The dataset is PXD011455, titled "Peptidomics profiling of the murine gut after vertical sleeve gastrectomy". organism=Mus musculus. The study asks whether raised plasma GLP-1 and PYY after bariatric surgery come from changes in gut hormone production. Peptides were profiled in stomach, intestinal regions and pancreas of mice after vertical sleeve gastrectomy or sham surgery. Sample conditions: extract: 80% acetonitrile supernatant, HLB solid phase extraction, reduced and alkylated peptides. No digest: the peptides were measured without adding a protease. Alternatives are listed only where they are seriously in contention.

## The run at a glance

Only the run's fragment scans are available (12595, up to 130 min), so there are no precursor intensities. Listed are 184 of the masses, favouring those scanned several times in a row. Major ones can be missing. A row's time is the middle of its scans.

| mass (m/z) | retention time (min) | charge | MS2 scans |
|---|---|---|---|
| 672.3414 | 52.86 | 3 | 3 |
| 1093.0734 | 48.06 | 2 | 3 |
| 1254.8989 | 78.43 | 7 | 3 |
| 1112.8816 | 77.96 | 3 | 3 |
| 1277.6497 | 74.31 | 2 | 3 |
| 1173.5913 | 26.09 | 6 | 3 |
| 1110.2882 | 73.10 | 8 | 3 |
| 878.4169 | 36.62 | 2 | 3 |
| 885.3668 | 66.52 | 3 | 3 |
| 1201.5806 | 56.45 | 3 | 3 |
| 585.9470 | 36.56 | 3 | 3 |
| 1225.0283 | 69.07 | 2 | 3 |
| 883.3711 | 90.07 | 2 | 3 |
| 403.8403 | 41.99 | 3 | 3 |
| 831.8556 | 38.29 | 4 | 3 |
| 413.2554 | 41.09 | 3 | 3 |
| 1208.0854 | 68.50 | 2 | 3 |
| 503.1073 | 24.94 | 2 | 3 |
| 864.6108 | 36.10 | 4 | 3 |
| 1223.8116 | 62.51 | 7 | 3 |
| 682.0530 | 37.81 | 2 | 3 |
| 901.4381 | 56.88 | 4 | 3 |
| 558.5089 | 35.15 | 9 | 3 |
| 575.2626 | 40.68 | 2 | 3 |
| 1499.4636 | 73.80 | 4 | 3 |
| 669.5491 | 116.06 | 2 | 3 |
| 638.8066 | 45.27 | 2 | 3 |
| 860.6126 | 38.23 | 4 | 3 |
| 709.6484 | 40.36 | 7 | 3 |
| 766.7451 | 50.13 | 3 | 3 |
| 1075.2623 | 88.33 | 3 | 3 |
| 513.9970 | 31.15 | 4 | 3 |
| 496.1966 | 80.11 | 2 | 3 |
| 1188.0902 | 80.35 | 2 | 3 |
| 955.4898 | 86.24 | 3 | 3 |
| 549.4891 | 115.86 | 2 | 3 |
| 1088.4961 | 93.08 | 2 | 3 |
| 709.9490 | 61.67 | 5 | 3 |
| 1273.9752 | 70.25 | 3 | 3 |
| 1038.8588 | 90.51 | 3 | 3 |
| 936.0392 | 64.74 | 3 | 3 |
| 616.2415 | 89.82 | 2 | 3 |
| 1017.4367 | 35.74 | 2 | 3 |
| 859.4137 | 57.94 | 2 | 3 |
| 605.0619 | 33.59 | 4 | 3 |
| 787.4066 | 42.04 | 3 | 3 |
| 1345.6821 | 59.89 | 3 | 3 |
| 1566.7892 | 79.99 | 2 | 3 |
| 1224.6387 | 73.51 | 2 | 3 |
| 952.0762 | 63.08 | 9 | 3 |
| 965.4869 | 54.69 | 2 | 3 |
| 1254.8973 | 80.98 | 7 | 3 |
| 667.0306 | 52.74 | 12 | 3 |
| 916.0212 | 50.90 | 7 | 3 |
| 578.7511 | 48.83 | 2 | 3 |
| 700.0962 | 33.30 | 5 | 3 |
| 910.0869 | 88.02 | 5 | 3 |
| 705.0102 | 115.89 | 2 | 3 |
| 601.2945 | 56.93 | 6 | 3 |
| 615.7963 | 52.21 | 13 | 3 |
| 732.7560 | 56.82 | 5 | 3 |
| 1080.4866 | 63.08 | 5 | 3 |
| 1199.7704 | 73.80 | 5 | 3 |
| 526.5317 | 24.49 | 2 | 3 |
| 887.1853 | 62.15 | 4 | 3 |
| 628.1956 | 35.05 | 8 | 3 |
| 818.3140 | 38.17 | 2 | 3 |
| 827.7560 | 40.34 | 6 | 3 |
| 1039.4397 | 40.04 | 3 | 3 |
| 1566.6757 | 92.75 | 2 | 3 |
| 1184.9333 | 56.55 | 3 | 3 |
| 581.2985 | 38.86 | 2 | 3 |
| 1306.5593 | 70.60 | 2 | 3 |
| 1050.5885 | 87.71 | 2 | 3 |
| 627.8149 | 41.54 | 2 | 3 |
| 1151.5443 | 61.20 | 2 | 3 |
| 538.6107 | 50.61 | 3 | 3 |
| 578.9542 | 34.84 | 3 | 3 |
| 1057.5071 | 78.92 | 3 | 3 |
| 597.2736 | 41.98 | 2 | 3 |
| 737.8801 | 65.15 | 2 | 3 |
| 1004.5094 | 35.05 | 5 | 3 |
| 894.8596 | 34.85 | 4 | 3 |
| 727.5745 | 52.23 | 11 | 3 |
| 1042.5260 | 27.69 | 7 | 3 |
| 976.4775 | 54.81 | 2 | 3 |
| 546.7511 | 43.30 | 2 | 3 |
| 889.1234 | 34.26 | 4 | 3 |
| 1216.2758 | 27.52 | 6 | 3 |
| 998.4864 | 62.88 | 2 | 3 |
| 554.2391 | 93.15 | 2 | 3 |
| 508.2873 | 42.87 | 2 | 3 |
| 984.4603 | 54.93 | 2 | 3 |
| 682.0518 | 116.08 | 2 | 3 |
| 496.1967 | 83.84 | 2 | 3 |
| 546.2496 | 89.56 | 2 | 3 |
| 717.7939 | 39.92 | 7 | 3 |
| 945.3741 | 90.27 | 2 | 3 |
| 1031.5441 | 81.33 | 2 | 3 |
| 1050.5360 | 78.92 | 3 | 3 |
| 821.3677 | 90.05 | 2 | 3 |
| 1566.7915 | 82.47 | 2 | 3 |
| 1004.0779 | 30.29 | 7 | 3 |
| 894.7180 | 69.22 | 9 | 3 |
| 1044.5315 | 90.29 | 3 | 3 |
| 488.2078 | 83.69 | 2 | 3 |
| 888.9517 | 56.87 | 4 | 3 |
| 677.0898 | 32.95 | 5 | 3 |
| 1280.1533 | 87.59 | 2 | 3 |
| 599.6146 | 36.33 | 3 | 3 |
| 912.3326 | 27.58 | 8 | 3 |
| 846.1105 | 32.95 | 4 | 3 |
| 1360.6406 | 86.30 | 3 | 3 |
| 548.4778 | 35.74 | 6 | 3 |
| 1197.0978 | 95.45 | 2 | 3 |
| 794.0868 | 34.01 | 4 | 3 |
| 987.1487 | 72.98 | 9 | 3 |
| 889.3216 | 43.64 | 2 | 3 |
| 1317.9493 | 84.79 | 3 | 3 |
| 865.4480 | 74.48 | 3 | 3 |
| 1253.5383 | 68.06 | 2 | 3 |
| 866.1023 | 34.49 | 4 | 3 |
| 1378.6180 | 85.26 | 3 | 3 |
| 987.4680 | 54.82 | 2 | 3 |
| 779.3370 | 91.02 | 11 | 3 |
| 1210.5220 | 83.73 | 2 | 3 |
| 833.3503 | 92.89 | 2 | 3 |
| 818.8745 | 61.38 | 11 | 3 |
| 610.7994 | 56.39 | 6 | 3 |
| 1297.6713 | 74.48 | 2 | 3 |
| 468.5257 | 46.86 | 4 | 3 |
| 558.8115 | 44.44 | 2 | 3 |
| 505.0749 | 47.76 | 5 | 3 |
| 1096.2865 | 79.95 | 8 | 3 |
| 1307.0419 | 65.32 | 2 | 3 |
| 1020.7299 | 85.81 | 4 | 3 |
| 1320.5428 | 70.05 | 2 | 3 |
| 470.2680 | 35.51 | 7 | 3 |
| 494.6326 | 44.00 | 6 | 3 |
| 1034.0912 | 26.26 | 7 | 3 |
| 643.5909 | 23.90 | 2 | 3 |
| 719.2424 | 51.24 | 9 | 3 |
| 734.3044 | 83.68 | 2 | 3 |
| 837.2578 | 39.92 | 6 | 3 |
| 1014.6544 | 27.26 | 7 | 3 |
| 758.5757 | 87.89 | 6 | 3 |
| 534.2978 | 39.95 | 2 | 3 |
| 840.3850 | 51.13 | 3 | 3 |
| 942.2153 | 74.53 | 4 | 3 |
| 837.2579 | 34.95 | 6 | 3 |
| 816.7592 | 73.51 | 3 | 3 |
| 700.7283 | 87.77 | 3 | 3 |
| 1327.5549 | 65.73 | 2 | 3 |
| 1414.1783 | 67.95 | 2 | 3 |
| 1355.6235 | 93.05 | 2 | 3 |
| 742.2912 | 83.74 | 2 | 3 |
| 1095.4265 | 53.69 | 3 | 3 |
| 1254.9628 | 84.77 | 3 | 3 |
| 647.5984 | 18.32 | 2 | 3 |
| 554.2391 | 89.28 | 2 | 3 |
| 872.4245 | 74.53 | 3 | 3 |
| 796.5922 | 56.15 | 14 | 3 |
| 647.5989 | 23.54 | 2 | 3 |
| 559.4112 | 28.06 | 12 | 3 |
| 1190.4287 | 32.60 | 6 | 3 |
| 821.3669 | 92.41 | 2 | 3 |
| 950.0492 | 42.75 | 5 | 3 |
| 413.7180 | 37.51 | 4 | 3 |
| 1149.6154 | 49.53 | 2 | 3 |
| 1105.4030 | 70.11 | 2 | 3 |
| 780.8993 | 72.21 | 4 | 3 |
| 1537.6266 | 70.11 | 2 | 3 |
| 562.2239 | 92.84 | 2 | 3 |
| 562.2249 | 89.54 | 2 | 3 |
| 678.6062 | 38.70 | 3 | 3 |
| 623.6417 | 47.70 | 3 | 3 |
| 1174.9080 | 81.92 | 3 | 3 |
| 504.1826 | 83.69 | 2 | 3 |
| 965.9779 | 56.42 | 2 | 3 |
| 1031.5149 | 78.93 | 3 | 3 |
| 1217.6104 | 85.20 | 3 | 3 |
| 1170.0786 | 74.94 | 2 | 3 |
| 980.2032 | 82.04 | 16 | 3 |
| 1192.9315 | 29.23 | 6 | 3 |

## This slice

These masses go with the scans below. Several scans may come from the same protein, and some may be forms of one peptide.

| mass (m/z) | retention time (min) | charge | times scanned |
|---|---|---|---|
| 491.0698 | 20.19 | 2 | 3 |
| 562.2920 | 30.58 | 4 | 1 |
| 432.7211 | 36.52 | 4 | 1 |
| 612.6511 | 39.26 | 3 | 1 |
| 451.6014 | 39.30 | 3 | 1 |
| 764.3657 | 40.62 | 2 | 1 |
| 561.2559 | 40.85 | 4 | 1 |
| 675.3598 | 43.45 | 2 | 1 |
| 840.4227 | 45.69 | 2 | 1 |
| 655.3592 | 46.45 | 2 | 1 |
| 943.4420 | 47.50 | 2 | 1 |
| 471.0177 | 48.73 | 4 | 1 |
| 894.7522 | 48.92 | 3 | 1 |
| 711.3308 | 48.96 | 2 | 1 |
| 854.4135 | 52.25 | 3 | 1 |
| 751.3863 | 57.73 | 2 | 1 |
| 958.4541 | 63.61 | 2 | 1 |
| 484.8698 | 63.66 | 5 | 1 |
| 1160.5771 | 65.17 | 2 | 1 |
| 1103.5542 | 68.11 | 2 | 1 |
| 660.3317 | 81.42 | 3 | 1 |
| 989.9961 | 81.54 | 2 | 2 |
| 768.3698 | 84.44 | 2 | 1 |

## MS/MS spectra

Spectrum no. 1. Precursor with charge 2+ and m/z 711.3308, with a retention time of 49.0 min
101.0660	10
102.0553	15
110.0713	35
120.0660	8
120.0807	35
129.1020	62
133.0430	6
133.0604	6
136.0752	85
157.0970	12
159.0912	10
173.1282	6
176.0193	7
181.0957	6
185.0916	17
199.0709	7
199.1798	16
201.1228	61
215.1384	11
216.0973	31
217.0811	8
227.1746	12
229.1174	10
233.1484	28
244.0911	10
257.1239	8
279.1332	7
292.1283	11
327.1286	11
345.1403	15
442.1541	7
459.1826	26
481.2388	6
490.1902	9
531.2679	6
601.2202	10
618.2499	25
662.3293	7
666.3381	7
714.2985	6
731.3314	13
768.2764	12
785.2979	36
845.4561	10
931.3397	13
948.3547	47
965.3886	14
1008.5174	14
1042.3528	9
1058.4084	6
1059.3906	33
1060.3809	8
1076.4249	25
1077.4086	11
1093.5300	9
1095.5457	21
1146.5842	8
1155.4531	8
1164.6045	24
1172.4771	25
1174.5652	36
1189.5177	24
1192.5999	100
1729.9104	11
Peak labels:
ion	m/z
y1-H2O	102.06
y1	120.07
imm Y	136.08
b2-NH3	199.07
y2-H2O	215.14
b2	216.10
y2	233.15
b3-H2O	327.13
b3	345.14
b4-NH3	442.15
b4	459.18
PDNY internal	490.19
PDNYQ internal	618.25
PDNYQL internal	731.33
b7-NH3	768.28
b7	785.30
b8-NH3	931.34
b8	948.35
b9-H2O	1058.41
b9-NH3	1059.39
b9	1076.42
b10-NH3	1172.48
b10	1189.52
Assignment: TNENPDNYQLIT
Probability correct: 0.99
From: Pancreatic triacylglycerol lipase (Pnlip, Q6P8U6)

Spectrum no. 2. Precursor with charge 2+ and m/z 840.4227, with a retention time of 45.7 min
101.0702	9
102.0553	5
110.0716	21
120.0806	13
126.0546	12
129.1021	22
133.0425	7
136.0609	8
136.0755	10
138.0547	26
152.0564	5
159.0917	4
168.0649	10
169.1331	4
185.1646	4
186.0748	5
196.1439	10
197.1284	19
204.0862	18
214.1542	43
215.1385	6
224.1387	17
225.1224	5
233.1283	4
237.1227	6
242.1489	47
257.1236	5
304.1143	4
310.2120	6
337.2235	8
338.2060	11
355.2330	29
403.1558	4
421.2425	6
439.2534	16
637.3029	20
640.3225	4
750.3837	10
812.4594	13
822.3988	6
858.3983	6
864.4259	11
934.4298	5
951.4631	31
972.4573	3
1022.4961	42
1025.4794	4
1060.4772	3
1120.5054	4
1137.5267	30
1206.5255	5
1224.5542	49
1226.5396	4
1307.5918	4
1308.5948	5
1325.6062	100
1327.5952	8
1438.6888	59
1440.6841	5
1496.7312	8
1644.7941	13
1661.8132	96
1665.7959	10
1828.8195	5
Peak labels:
ion	m/z
a1	101.07
imm F	120.08
IT-H2O internal	197.13
a2	214.15
IT internal	215.14
b2-H2O	224.14
b2-NH3	225.12
b2	242.15
TSD internal	304.11
b3-H2O	337.22
b3-NH3	338.21
b3	355.23
b4-NH3	439.25
y5	637.30
b6-H2O	640.32
y6	750.38
y7	864.43
y8-NH3	934.43
y8	951.46
y9	1022.50
y10-NH3	1120.51
y10	1137.53
y11	1224.55
y12-H2O	1307.59
y12-H2O isotope	1308.59
y12	1325.61
y13	1438.69
b14-H2O	1496.73
Assignment: QLITSDASNIRNSNF
Probability correct: 0.99
From: Pancreatic triacylglycerol lipase (Pnlip, Q6P8U6)

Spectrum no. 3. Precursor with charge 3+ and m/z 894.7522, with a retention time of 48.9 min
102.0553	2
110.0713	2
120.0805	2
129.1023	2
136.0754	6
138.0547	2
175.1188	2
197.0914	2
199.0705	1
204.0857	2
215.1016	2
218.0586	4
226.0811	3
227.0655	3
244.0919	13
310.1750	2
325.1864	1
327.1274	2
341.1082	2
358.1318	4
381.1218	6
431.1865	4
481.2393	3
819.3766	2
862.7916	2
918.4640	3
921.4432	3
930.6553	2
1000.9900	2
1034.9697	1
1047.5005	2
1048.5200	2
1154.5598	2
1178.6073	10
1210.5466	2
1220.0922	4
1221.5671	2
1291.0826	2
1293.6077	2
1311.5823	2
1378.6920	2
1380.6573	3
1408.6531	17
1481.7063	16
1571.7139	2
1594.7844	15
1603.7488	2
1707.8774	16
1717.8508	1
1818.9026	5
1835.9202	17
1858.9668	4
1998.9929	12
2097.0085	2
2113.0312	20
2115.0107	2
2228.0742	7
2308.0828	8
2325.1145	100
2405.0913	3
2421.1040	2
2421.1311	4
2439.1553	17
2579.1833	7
Peak labels:
ion	m/z
imm E	102.06
imm F	120.08
imm Y	136.08
y1	175.12
b2-H2O	226.08
b2-NH3	227.07
b2	244.09
NPD internal	327.13
b3-NH3	341.11
b3	358.13
y16 2+	918.46
y18-NH3 2+	1048.52
y20-NH3 2+	1154.56
y10	1178.61
y21 2+	1220.09
y11	1293.61
y12	1380.66
y13	1481.71
y14	1594.78
y15	1707.88
y16-NH3	1818.90
y16	1835.92
y17	1998.99
y18	2113.03
y19	2228.07
y20-NH3	2308.08
y20	2325.11
y21-H2O	2421.13
y21	2439.16
Assignment: NENPDNYQLITSDASNIRNSNFR
Probability correct: 0.99
From: Pancreatic triacylglycerol lipase (Pnlip, Q6P8U6)

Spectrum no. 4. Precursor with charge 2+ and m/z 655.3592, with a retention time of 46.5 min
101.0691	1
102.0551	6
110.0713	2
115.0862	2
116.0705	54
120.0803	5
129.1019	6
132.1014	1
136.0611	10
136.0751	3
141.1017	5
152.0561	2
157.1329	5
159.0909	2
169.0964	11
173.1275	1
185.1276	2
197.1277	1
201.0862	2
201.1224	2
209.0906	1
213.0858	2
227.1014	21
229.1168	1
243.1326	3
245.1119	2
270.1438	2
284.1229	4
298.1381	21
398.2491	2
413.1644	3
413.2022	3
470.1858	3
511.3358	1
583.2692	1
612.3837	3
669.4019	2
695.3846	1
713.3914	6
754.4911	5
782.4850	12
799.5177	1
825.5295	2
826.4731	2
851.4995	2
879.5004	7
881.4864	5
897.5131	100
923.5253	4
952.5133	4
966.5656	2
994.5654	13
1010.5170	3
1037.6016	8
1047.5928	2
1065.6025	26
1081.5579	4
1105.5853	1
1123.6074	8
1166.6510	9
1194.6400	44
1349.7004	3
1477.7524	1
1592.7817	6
Peak labels:
ion	m/z
imm E	102.06
y1	116.07
PA-CO internal	141.10
a2	157.13
PA internal	169.10
b2	185.13
AE internal	201.09
LD-CO internal	201.12
DP internal	213.09
y2-H2O	227.10
LD internal	229.12
y2	245.11
DPA internal	284.12
y3-H2O	298.14
b4	398.25
DPAE internal	413.16
y4	413.20
b5	511.34
b6	612.38
b7	669.40
a8	754.49
b8	782.49
b9-H2O	879.50
b9	897.51
a10	966.57
b10	994.57
a11	1037.60
b11-H2O	1047.59
b11	1065.60
a12	1166.65
b12	1194.64
Assignment: AIGRITGLDPAEP
Probability correct: 0.99
From: Pancreatic triacylglycerol lipase (Pnlip, Q6P8U6)

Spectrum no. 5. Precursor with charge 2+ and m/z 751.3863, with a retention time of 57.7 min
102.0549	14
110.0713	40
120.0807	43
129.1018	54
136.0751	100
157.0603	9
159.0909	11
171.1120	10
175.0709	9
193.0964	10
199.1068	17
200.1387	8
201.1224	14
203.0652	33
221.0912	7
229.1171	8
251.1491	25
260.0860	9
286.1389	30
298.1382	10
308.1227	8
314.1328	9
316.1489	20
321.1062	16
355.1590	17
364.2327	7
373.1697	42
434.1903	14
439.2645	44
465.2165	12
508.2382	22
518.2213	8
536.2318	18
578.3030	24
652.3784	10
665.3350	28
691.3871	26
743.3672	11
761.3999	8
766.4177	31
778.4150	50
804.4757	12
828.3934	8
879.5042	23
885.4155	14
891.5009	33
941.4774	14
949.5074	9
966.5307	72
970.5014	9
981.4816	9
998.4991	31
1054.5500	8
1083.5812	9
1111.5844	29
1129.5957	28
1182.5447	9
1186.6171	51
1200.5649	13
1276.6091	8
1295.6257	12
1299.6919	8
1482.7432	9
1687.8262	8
Peak labels:
ion	m/z
imm H	110.07
imm Y	136.08
y2-H2O	171.11
a2	175.07
GY-CO internal	193.10
SL internal	201.12
b2	203.07
GY internal	221.09
DL internal	229.12
HL internal	251.15
DLG internal	286.14
b3-H2O	298.14
GYS internal	308.12
b3	316.15
b4-H2O	355.16
HLI internal	364.23
b4	373.17
y4	439.26
NNVH internal	465.22
a5	508.24
b5-H2O	518.22
b5	536.23
y6	652.38
y7	766.42
y8	879.50
y9-NH3	949.51
y9	966.53
y10-H2O	1111.58
y10	1129.60
b11-H2O	1182.54
y11	1186.62
b11	1200.56
b12-H2O	1295.63
y12	1299.69
Assignment: SDLGYSLNNVHLIG
Probability correct: 0.99
From: Pancreatic triacylglycerol lipase (Pnlip, Q6P8U6)

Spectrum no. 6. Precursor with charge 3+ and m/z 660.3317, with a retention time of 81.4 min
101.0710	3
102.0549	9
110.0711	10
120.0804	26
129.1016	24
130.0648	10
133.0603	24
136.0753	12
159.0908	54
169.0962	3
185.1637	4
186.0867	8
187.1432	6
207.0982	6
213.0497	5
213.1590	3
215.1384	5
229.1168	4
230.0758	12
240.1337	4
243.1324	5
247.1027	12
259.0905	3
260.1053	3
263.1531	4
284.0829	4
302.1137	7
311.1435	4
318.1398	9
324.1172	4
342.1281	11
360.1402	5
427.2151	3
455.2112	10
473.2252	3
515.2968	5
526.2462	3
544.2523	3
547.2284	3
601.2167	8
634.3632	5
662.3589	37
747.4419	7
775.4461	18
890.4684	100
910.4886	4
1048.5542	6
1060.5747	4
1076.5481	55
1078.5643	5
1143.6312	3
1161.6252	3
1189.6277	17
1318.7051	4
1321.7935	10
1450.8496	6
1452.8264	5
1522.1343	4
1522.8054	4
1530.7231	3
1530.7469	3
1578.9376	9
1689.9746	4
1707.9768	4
Peak labels:
ion	m/z
imm E	102.05
imm F	120.08
y1	133.06
imm W	159.09
AN internal	186.09
TI-CO internal	187.14
TI internal	215.14
ID internal	229.12
y2-NH3	230.08
IE internal	243.13
y2	247.10
EE internal	259.09
DW internal	302.11
y3	318.14
EET-H2O internal	342.13
EET internal	360.14
IEET internal	473.23
b5	515.30
a6	634.36
b6	662.36
b7	775.45
b8	890.47
a9	1048.55
b9	1076.55
b10	1189.63
b13-H2O	1530.75
Assignment: TRVSAFIDWIEETIANN
Probability correct: 0.99
From: Chymotrypsin-like elastase family member 3B (Cela3b, Q9CQ52)

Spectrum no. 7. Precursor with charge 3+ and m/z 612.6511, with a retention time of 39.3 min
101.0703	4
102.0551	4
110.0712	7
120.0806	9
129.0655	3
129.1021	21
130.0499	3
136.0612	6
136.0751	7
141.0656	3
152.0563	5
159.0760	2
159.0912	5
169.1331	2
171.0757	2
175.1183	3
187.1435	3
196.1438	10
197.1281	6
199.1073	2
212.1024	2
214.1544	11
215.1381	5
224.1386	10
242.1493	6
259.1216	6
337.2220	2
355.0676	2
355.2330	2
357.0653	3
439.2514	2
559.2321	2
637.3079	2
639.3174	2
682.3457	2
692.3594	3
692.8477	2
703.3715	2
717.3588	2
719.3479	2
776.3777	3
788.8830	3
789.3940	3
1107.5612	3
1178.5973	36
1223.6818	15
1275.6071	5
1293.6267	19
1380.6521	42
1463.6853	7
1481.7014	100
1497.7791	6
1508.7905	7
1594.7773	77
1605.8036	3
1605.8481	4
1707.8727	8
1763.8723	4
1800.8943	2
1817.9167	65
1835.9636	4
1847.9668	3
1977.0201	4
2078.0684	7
Compared with scan 2, the neutral mass is about 156.10 Da heavier. The peaks in common include scan 2's b2 and b3. Shifted by that mass: scan 2's y8 to 1107.56 (y9 here), y9 to 1178.60 (y10 here), y10 to 1293.63 (y11 here), y11 to 1380.65 (y12 here), y12 to 1481.70 (y13 here).
Peak labels:
ion	m/z
a1	101.07
imm F	120.08
AS-H2O internal	141.07
AS internal	159.08
y1	175.12
IT-CO internal	187.14
IT-H2O internal	197.13
a2	214.15
IT internal	215.14
b2-H2O	224.14
b2	242.15
b3-H2O	337.22
b3	355.23
b4-NH3	439.25
y5	637.31
y6-NH3	776.38
y9	1107.56
y10	1178.60
y11-H2O	1275.61
y11	1293.63
y12	1380.65
y13-H2O	1463.69
y13	1481.70
y14	1594.78
y15	1707.87
Assignment: QLITSDASNIRNSNFR
Probability correct: 0.99
From: Pancreatic triacylglycerol lipase (Pnlip, Q6P8U6)

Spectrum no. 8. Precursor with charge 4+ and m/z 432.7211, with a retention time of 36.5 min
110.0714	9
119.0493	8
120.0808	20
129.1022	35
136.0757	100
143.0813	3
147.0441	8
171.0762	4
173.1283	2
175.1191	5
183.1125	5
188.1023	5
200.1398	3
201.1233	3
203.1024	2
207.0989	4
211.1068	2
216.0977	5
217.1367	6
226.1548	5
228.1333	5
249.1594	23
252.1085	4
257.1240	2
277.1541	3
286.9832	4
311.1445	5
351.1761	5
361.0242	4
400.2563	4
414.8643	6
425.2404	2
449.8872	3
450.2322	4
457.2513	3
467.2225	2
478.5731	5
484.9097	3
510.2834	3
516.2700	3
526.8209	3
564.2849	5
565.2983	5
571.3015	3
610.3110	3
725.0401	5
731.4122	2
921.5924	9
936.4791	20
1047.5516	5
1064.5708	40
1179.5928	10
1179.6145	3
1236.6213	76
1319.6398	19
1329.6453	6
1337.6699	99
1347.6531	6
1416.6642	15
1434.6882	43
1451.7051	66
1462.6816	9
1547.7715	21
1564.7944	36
Peak labels:
ion	m/z
imm F	120.08
imm Y	136.08
y1	175.12
NT-CO internal	188.10
LN-CO internal	200.14
NT internal	216.10
LN internal	228.13
a2	249.16
b2	277.15
y7	936.48
y8-NH3	1047.55
y8	1064.57
y9	1179.59
y10	1236.62
y11	1337.67
y12-NH3	1434.69
y12	1451.71
y13-NH3	1547.77
y13	1564.79
Assignment: YLNTGDKSNFARWR
Probability correct: 0.99
From: Pancreatic triacylglycerol lipase (Pnlip, Q6P8U6)

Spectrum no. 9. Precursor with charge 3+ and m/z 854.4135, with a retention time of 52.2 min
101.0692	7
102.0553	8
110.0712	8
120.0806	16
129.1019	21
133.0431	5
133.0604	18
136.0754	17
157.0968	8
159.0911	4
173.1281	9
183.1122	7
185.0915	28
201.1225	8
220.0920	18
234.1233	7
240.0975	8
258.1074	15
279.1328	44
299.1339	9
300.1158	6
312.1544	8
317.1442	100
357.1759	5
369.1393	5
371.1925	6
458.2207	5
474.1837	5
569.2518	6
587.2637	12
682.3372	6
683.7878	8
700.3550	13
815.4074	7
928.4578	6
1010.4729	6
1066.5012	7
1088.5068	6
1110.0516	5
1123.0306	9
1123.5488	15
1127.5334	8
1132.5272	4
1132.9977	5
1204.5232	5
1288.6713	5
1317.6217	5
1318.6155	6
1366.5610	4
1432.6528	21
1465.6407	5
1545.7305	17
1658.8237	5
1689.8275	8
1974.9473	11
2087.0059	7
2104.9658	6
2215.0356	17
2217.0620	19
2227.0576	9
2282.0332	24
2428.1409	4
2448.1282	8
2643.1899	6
Peak labels:
ion	m/z
imm Q	101.07
imm E	102.06
imm C(cam)	133.04
y1	133.06
PS-CO internal	157.10
a2	173.13
b2-H2O	183.11
PS internal	185.09
b2	201.12
y2	220.09
EQ-H2O internal	240.10
EQ internal	258.11
y3-H2O	299.13
y3-NH3	300.12
b3-H2O	312.15
y3	317.14
QEL internal	371.19
b4	458.22
SEQE internal	474.18
b5-H2O	569.25
b5	587.26
b6-H2O	682.34
b6	700.36
b8	928.46
b19 2+	1066.50
b20 2+	1123.03
y18	1974.95
y20-NH3	2215.04
b20-H2O	2227.06
y22	2448.13
Assignment: LSEQELLDC[Carbamidomethyl]DKVDKAC[Carbamidomethyl]LGGLPSN
Probability correct: 0.99
From: Cathepsin F (Ctsf, Q9R013)

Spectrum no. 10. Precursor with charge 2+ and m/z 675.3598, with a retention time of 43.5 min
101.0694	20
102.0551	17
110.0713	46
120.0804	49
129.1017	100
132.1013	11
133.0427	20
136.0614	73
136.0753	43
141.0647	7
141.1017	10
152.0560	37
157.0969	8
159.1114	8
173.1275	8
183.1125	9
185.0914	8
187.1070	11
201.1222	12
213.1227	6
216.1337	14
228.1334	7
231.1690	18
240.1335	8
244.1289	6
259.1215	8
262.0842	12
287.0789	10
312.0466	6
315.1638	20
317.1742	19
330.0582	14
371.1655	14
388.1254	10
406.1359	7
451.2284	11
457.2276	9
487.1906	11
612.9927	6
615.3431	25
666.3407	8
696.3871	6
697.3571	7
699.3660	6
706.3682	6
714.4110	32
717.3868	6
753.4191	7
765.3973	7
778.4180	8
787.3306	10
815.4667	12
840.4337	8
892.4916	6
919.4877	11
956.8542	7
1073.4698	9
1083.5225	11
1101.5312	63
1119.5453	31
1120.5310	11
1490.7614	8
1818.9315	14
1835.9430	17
Peak labels:
ion	m/z
y1	132.10
imm C(cam)	133.04
b2	216.13
y2	231.17
GSV internal	244.13
TC[Carbamidomethyl]GS internal	406.14
b7	615.34
b8	714.41
b12-H2O	1101.53
b12	1119.55
Assignment: SKASAGLVTC[Carbamidomethyl]GSVL
Probability correct: 0.90
From: Stromal cell-derived factor 2-like protein 1 (Sdf2l1, Q9ESP1)

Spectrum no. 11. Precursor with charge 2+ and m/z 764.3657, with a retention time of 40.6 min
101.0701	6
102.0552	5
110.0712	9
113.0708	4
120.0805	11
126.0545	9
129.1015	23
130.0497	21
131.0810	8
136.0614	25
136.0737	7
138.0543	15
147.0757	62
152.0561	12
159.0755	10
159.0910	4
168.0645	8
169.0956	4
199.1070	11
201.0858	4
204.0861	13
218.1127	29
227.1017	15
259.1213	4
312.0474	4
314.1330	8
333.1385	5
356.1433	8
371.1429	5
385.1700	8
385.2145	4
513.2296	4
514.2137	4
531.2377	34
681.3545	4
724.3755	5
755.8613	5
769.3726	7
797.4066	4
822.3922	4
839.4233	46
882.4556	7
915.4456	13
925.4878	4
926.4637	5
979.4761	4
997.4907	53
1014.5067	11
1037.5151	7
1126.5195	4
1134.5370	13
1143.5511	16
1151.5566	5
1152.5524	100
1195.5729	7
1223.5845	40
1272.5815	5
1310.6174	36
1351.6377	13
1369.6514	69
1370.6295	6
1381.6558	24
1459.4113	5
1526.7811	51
Peak labels:
ion	m/z
imm Q	101.07
imm E	102.06
y1-NH3	130.05
a2	131.08
y1	147.08
b2	159.08
TP internal	199.11
y2-NH3	201.09
y2	218.11
PE internal	227.10
DPT internal	314.13
y3	333.14
PEE internal	356.14
b4	385.17
EVR internal	385.21
y5-H2O	513.23
b5	514.21
y5	531.24
parent-NH3 2+	755.86
b7	769.37
b8	882.46
y8	915.45
b9-H2O	979.48
b9	997.49
y9	1014.51
y10-NH3	1126.52
y10	1143.55
b11	1195.57
y11	1272.58
b12	1310.62
y12-H2O	1351.64
y12	1369.65
b13	1381.66
Assignment: GTPEEVRLDPTDAQ
Probability correct: 0.99
From: Pancreatic triacylglycerol lipase (Pnlip, Q6P8U6)

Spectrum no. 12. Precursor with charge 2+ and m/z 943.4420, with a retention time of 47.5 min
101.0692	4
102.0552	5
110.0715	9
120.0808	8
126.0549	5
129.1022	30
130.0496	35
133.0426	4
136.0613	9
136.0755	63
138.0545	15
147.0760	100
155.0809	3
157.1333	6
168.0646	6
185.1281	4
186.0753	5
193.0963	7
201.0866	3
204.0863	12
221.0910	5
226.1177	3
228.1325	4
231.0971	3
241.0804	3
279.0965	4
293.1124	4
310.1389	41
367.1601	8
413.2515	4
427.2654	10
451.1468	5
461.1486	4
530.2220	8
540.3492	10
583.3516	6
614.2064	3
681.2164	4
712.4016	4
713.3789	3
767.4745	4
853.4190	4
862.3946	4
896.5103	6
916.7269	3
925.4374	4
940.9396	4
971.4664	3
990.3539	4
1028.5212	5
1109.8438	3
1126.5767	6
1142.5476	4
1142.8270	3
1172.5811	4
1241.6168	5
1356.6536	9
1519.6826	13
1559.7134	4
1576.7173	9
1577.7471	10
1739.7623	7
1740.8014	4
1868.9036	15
Peak labels:
ion	m/z
imm Q	101.07
imm E	102.06
y1-NH3	130.05
imm Y	136.08
y1	147.08
a2	157.13
b2	185.13
YG-CO internal	193.10
YG internal	221.09
NL internal	228.13
ET internal	231.10
DY internal	279.10
y2-NH3	293.11
y2	310.14
y3	367.16
KNLG internal	413.25
b4	427.27
DDYG internal	451.15
TEDD internal	461.15
y4	530.22
b5	540.35
b8	767.47
b9	896.51
b13	1356.65
b15-NH3	1559.71
Assignment: AIKNLGGLETEDDYGYQ
Probability correct: 0.99
From: Cathepsin F (Ctsf, Q9R013)

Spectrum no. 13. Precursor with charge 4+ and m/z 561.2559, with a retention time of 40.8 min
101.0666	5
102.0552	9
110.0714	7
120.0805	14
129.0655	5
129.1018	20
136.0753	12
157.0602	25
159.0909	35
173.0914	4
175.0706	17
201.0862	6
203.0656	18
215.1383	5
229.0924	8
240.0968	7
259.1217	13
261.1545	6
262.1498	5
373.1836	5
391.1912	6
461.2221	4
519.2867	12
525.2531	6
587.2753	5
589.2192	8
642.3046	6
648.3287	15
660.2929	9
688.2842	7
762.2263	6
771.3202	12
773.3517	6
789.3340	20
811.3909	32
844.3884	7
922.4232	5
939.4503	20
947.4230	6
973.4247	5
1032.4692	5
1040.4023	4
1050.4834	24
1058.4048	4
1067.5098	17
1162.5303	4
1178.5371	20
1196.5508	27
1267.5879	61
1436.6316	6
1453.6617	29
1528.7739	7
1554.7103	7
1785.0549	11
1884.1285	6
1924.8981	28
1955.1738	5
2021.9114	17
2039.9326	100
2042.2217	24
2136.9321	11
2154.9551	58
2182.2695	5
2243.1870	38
Peak labels:
ion	m/z
imm E	102.06
imm Y	136.08
imm W	159.09
AE-CO internal	173.09
a2	175.07
AE internal	201.09
b2	203.07
y2	262.15
y3-H2O	373.18
y3	391.19
y7-H2O 2+	461.22
y4	519.29
y8-H2O 2+	525.25
b5	589.22
y15 3+	642.30
y5	648.33
a6	660.29
b6	688.28
b7-H2O	771.32
b7	789.33
y6	811.39
y7-NH3	922.42
y7	939.45
y8-NH3	1050.48
y8	1067.51
y9-H2O	1178.54
y9	1196.55
y10	1267.59
y11-NH3	1436.63
y11	1453.66
y12	1554.71
y15	1924.90
y16-H2O	2021.91
y16	2039.93
b17	2136.93
y17	2154.96
Assignment: SDDDRVTWAEQQYEKERS
Probability correct: 0.99
From: Neuroendocrine convertase 1 (Pcsk1, P63239)

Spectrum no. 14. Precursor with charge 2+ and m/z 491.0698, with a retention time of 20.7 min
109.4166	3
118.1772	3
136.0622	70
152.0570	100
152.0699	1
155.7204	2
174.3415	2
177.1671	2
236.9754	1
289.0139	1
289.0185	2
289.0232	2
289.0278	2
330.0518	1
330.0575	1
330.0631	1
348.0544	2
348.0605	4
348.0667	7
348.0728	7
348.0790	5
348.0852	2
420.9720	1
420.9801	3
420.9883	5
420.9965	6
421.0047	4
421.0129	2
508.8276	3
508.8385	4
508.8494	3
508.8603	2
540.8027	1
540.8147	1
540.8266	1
Peak labels: no assignments
Assignment: not identified

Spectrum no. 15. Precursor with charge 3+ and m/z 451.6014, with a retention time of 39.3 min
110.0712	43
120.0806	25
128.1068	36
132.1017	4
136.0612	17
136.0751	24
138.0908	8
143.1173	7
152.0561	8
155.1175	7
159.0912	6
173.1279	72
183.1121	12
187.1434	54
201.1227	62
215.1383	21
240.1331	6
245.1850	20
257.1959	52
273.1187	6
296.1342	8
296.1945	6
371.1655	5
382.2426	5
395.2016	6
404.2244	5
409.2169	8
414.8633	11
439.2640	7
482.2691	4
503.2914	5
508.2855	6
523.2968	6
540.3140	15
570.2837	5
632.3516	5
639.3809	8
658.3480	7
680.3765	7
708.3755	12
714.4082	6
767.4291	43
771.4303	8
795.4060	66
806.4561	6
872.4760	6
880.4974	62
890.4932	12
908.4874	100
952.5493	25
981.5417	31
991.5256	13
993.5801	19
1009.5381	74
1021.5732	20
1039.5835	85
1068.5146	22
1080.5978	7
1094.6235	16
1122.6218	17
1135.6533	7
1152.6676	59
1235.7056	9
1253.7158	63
Peak labels:
ion	m/z
imm H	110.07
y1	132.10
a2	173.13
b2-H2O	183.11
b2	201.12
y2	245.19
SGQ internal	273.12
TGH internal	296.13
b3-H2O	296.19
y3	382.24
VTGH internal	395.20
TGHI internal	409.22
y4	439.26
y5	540.31
y6	639.38
b7	714.41
y9	952.55
y10-H2O	1021.57
y10	1039.58
y11	1152.67
y12-H2O	1235.71
y12	1253.72
Assignment: VTLSGQKVTGHIL
Probability correct: 0.99
From: Pancreatic triacylglycerol lipase (Pnlip, Q6P8U6)

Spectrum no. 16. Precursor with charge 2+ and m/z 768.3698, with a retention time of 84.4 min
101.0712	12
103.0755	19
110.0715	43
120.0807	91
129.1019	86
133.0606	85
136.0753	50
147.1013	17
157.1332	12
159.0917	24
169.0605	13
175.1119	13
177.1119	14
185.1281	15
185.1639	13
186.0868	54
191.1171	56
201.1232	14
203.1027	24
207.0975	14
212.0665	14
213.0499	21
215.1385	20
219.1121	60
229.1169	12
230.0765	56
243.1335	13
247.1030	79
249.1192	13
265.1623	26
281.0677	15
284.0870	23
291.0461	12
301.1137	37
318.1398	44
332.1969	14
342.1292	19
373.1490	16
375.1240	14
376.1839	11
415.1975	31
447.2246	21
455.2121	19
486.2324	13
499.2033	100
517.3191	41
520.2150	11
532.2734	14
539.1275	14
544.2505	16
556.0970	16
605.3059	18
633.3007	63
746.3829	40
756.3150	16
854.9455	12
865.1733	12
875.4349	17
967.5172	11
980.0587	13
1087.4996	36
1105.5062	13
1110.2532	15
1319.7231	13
Relative to scan 6, this peptide measures about 443.25 Da lighter. The peaks in common include scan 6's y1, y2 and y3. Moved by the same mass: that scan's b6 to 219.11 (b2 here), b7 to 332.20 (b3 here), b8 to 447.22 (b4 here), b9 to 633.30 (b5 here), b10 to 746.38 (b6 here).
Peak labels:
ion	m/z
imm F	120.08
y1	133.06
IA-CO internal	157.13
imm W	159.09
IA internal	185.13
AN internal	186.09
a2	191.12
ID-CO internal	201.12
TI internal	215.14
b2	219.11
ID internal	229.12
y2-NH3	230.08
IE internal	243.13
y2	247.10
y3-NH3	301.11
y3	318.14
b3	332.20
FID internal	376.18
IDW internal	415.20
b4	447.22
y5	532.27
a5	605.31
b5	633.30
b6	746.38
b7	875.43
b9-H2O	1087.50
b9	1105.51
Assignment: AFIDWIEETIANN
Probability correct: 0.99
From: Chymotrypsin-like elastase family member 3B (Cela3b, Q9CQ52)

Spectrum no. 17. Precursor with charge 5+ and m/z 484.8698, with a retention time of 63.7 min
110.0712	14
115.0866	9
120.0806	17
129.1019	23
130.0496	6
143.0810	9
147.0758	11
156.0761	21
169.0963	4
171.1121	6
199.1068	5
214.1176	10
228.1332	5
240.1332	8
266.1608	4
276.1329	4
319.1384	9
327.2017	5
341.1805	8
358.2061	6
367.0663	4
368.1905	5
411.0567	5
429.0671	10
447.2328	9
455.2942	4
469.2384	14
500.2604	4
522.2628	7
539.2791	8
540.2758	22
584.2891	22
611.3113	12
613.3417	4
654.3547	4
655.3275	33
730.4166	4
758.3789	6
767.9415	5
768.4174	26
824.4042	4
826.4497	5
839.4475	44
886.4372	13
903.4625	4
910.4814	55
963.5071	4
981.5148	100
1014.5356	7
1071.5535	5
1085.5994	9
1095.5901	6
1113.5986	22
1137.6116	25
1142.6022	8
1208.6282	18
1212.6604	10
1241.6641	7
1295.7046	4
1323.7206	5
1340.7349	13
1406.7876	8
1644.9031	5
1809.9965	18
Peak labels:
ion	m/z
imm H	110.07
AA-CO internal	115.09
imm F	120.08
AA internal	143.08
y1	156.08
PA internal	169.10
a2	171.11
b2	199.11
AAA internal	214.12
VAG internal	228.13
PAA internal	240.13
HK internal	266.16
FQ internal	276.13
y2	319.14
VVAG internal	327.20
b4	341.18
PAAQ internal	368.19
y3	447.23
QKVV internal	455.29
b5	469.24
AHKY internal	500.26
b6-H2O	522.26
b6	540.28
y4	584.29
b7	611.31
y13 2+	654.35
y5	655.33
b8	758.38
y15 2+	767.94
y6	768.42
y7	839.45
b9	886.44
y8	910.48
y9	981.51
b10	1014.54
a11	1085.60
b11-H2O	1095.59
b11	1113.60
y11	1137.61
b12	1212.66
b14	1340.73
y14	1406.79
y17	1810.00
Assignment: TPAAQAAFQKVVAGVAAALAHKYH
Probability correct: 0.99
From: Beta-globin (Hbb-bs, A8DUK4)

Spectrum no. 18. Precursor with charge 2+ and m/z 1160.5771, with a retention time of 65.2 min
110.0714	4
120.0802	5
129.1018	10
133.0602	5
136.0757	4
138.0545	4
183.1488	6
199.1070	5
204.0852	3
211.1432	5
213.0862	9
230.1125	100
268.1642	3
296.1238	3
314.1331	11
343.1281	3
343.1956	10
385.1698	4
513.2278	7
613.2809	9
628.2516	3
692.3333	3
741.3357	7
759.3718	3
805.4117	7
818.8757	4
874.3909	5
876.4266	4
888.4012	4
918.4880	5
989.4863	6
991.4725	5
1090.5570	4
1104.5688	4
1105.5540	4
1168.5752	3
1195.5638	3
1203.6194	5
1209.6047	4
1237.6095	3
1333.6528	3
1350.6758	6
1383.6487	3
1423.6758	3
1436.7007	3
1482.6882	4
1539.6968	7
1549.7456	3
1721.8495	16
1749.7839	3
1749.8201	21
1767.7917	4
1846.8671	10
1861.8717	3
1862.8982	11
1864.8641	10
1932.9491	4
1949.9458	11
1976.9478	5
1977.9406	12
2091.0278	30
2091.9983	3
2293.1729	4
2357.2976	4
Peak labels:
ion	m/z
imm H	110.07
imm F	120.08
y1	133.06
PI-CO internal	183.15
PT internal	199.11
PI internal	211.14
y2-NH3	213.09
y2	230.11
GPI internal	268.16
DPT-H2O internal	296.12
DPT internal	314.13
y3	343.20
PTDA internal	385.17
PTDAQ internal	513.23
b6	613.28
b7	741.34
b8	888.40
b19 2+	989.49
y13	1333.65
b13	1423.68
b17-H2O	1749.82
b17	1767.79
b18-H2O	1846.87
b18	1864.86
a19	1949.95
y19-H2O	1976.95
b19	1977.94
b20	2091.03
y20	2092.00
Assignment: LDPTDAQFVDAIHTDAGPIIPN
Probability correct: 0.98
From: Pancreatic triacylglycerol lipase (Pnlip, Q6P8U6)

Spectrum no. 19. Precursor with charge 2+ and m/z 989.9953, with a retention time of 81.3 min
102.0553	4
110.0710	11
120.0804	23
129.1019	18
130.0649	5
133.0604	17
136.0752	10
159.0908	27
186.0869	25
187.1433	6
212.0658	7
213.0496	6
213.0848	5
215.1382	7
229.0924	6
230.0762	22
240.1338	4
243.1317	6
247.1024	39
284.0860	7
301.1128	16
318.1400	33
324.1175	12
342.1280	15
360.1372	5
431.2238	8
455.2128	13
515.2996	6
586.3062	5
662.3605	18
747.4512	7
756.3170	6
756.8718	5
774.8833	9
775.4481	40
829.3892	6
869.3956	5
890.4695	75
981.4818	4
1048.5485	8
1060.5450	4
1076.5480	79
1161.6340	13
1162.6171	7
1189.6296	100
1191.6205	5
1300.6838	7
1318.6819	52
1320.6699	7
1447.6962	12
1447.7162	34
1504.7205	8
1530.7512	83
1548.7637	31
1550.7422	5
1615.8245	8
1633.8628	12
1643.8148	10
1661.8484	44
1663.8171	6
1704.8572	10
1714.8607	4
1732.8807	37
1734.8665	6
The same neutral mass as scan 6, in a different charge state and at about the same time. Shared peaks include scan 6's b6, b7, b8, b9, b10, y1, y2 and y3.
Peak labels:
ion	m/z
imm E	102.06
imm F	120.08
y1	133.06
imm W	159.09
AN internal	186.09
TI-CO internal	187.14
TI internal	215.14
y2-H2O	229.09
y2-NH3	230.08
IE internal	243.13
y2	247.10
y3-NH3	301.11
y3	318.14
EET-H2O internal	342.13
EET internal	360.14
y4	431.22
b6	662.36
a7	747.45
b13 2+	774.88
b7	775.45
b8	890.47
parent-NH3 2+	981.48
a9	1048.55
b9	1076.55
a10	1161.63
b10	1189.63
b11	1318.68
b12	1447.72
b13-H2O	1530.75
b13	1548.76
a14	1633.86
b14	1661.85
b15-H2O	1714.86
b15	1732.88
Assignment: TRVSAFIDWIEETIANN
Probability correct: 0.99
From: Chymotrypsin-like elastase family member 3B (Cela3b, Q9CQ52)

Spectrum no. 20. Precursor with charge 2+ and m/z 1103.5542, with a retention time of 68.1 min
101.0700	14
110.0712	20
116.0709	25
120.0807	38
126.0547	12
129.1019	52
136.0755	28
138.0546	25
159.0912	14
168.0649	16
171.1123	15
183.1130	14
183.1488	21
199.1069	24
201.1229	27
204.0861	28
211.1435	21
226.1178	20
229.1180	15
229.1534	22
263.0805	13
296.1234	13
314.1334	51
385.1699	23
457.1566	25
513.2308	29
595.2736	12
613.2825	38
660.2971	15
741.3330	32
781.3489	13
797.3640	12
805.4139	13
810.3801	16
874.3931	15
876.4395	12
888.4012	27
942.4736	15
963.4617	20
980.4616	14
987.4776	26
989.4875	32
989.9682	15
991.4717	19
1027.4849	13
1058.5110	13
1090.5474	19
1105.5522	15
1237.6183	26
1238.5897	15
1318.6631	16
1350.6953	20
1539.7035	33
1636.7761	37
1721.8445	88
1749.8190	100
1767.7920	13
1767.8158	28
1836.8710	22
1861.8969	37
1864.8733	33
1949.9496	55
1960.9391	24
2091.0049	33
Relative to scan 18, the neutral mass is about 114.05 Da lighter. Shared peaks include that scan's b6, b7, b8, b17, b18, b19 2+ and b20. Shifted by that mass: scan 18's y2 to 116.07 (y1 here), y3 to 229.15 (y2 here).
Peak labels:
ion	m/z
imm Q	101.07
imm H	110.07
y1	116.07
imm F	120.08
a2	201.12
y2-H2O	211.14
AGP internal	226.12
b2	229.12
y2	229.15
DPT-H2O internal	296.12
DPT internal	314.13
PTDA internal	385.17
PTDAQ internal	513.23
b6-H2O	595.27
b6	613.28
PTDAQF internal	660.30
b7	741.33
b8	888.40
b19-H2O 2+	980.46
b9	987.48
b19 2+	989.49
b17-H2O	1749.82
b17	1767.82
a18	1836.87
b18	1864.87
b19-NH3	1960.94
b20	2091.00
Assignment: LDPTDAQFVDAIHTDAGPIIP
Probability correct: 0.90
From: Pancreatic triacylglycerol lipase (Pnlip, Q6P8U6)

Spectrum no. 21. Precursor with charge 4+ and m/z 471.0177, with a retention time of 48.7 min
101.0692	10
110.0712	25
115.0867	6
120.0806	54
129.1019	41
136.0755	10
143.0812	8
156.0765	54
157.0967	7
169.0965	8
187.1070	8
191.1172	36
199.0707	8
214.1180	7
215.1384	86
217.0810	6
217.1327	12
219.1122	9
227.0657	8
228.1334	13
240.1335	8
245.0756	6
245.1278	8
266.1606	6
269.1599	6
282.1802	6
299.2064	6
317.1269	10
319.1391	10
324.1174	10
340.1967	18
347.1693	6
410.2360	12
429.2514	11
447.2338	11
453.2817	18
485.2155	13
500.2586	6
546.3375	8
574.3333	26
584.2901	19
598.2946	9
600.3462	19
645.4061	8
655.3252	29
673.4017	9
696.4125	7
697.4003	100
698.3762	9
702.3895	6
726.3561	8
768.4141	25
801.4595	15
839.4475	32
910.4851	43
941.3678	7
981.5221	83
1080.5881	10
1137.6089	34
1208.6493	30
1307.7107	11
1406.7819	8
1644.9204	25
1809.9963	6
Relative to scan 17, the neutral mass is about 539.27 Da lighter. Recurring here: scan 17's y5, y6, y7, y8, y9, y11, y14 and y17. Moved by the same mass: that scan's b8 to 219.11 (b2 here), b9 to 347.17 (b3 here), b11 to 574.33 (b5 here), b12 to 673.40 (b6 here), b14 to 801.46 (b8 here).
Peak labels:
ion	m/z
imm Q	101.07
imm H	110.07
AA-CO internal	115.09
imm F	120.08
GV-CO internal	129.10
imm Y	136.08
AA internal	143.08
y1	156.08
GV internal	157.10
a2	191.12
AAA internal	214.12
b2	219.11
VAG internal	228.13
HK internal	266.16
y2	319.14
b3	347.17
y3	447.23
AHKY internal	500.26
a5	546.34
b5	574.33
y4	584.29
a6	645.41
y5	655.33
b6	673.40
y6	768.41
b8	801.46
y7	839.45
y8	910.49
y9	981.52
y10	1080.59
y11	1137.61
y12	1208.65
y13	1307.71
y14	1406.78
y17	1810.00
Assignment: AFQKVVAGVAAALAHKYH
Probability correct: 0.99
From: Beta-globin (Hbb-bs, A8DUK4)

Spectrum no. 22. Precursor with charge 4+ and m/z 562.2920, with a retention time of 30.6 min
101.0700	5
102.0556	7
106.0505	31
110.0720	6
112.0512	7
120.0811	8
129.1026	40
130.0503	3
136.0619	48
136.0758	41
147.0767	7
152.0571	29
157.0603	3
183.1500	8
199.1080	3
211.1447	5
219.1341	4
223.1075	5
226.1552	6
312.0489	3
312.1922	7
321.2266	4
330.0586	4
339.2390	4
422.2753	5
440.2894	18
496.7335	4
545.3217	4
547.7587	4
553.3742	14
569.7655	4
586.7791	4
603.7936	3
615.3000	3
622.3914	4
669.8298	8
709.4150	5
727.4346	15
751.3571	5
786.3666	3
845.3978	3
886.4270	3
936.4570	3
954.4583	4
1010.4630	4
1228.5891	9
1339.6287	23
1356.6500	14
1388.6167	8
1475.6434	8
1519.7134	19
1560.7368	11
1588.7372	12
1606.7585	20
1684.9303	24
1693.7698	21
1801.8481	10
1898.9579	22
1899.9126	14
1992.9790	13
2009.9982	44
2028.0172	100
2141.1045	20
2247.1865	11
Peak labels:
ion	m/z
imm Q	101.07
imm E	102.06
y1	106.05
imm H	110.07
imm Y	136.08
PL-CO internal	183.15
PL internal	211.14
y2	219.13
b2	226.16
b6-NH3 2+	312.19
b3-H2O	321.23
b3	339.24
b4-H2O	422.28
b4	440.29
b5	553.37
b6-H2O	622.39
y11-H2O 2+	669.83
b7	727.43
y12-H2O 2+	751.36
y16 2+	954.46
y10	1228.59
y11-NH3	1339.63
y11	1356.65
y12	1519.71
y13-H2O	1588.74
y13	1606.76
y14	1693.77
b16	1898.96
b17-H2O	2010.00
b17	2028.02
b18	2141.10
Assignment: KPLTLSSYQTNKERHDELS
Probability correct: 0.99
From: Cystatin-B (Cstb, Q62426)

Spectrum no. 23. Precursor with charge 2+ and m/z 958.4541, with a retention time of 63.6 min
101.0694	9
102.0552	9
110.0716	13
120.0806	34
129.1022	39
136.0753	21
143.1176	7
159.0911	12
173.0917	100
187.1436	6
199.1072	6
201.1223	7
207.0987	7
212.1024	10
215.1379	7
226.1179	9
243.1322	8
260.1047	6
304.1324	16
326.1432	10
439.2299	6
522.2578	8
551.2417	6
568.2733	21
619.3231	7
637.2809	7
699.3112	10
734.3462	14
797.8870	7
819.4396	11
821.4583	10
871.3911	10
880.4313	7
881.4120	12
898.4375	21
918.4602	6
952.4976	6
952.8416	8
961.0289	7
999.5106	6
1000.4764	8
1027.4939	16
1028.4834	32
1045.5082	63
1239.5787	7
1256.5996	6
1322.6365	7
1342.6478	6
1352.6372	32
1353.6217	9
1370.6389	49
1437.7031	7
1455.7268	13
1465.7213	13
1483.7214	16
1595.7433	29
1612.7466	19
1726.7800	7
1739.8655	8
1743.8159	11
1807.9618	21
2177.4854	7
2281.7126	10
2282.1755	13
Peak labels:
ion	m/z
a1	101.07
imm E	102.06
imm H	110.07
imm F	120.08
y2	173.09
TV internal	201.12
b2-H2O	212.10
IE-CO internal	215.14
IE internal	243.13
y3	304.13
PNGG internal	326.14
PNGGI internal	439.23
PNGGIE internal	568.27
b6-NH3	619.32
b7-NH3	734.35
b15-H2O 2+	797.89
y9	871.39
b8-H2O	880.43
b8-NH3	881.41
b8	898.44
b9-H2O	1027.49
b9-NH3	1028.48
b9	1045.51
b11-NH3	1239.58
b11	1256.60
a13	1342.65
b13-H2O	1352.64
b13-NH3	1353.62
b13	1370.64
a14	1455.73
b14-H2O	1465.72
b14	1483.72
b15-NH3	1595.74
b15	1612.75
b16-NH3	1726.78
b16	1743.82
Assignment: QTVGHLDFFPNGGIEMPG
Probability correct: 0.90
From: Pancreatic triacylglycerol lipase (Pnlip, Q6P8U6)

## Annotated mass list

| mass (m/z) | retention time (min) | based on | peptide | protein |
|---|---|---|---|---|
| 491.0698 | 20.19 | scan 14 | unknown | - |
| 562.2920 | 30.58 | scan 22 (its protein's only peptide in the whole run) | KPLTLSSYQTNKERHDELS | Cstb (rests on one peptide) |
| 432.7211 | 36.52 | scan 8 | YLNTGDKSNFARWR | Pnlip |
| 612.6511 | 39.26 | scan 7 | QLITSDASNIRNSNFR | Pnlip |
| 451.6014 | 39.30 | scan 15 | VTLSGQKVTGHIL | Pnlip |
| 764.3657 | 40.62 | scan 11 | GTPEEVRLDPTDAQ | Pnlip |
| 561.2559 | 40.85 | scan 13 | SDDDRVTWAEQQYEKERS | Pcsk1 |
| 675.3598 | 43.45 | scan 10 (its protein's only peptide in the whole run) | SKASAGLVTC[Carbamidomethyl]GSVL | Sdf2l1 (rests on one peptide) |
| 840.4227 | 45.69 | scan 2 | QLITSDASNIRNSNF | Pnlip |
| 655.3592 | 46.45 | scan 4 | AIGRITGLDPAEP | Pnlip |
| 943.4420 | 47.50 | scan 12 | AIKNLGGLETEDDYGYQ | Ctsf |
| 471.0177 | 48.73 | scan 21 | AFQKVVAGVAAALAHKYH | Hbb-bs |
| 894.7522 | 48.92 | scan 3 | NENPDNYQLITSDASNIRNSNFR | Pnlip |
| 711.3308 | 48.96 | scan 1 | TNENPDNYQLIT | Pnlip |
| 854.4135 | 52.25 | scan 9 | LSEQELLDC[Carbamidomethyl]DKVDKAC[Carbamidomethyl]LGGLPSN | Ctsf |
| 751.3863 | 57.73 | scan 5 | SDLGYSLNNVHLIG | Pnlip |
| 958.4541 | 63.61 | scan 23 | QTVGHLDFFPNGGIEMPG | Pnlip |
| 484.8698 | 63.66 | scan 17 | TPAAQAAFQKVVAGVAAALAHKYH | Hbb-bs |
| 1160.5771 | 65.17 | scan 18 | LDPTDAQFVDAIHTDAGPIIPN | Pnlip |
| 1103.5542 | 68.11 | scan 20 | LDPTDAQFVDAIHTDAGPIIP | Pnlip |
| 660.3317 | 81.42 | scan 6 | TRVSAFIDWIEETIANN | Cela3b |
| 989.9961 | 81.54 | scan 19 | TRVSAFIDWIEETIANN | Cela3b |
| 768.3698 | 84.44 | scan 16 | AFIDWIEETIANN | Cela3b |

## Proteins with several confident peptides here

- Scans 1, 2, 3, 4, 5, 7, 8, 11, 15, 18, 20 and 23: 12 peptides of Pancreatic triacylglycerol lipase (Pnlip, Q6P8U6). These scans cover residues 59-82, 154-167, 185-197, 201-229, 236-253, 343-356 and 361-373 of its 465 residues.
- Scans 6, 16 and 19: 2 peptides of Chymotrypsin-like elastase family member 3B (Cela3b, Q9CQ52). These scans cover residues 253-269 of its 269 residues.
- Scans 9 and 12: 2 peptides of Cathepsin F (Ctsf, Q9R013). These scans cover residues 296-318 and 322-338 of its 462 residues.
- Scans 17 and 21: 2 peptides of Beta-globin (Hbb-bs, A8DUK4). These scans cover residues 124-147 of its 147 residues.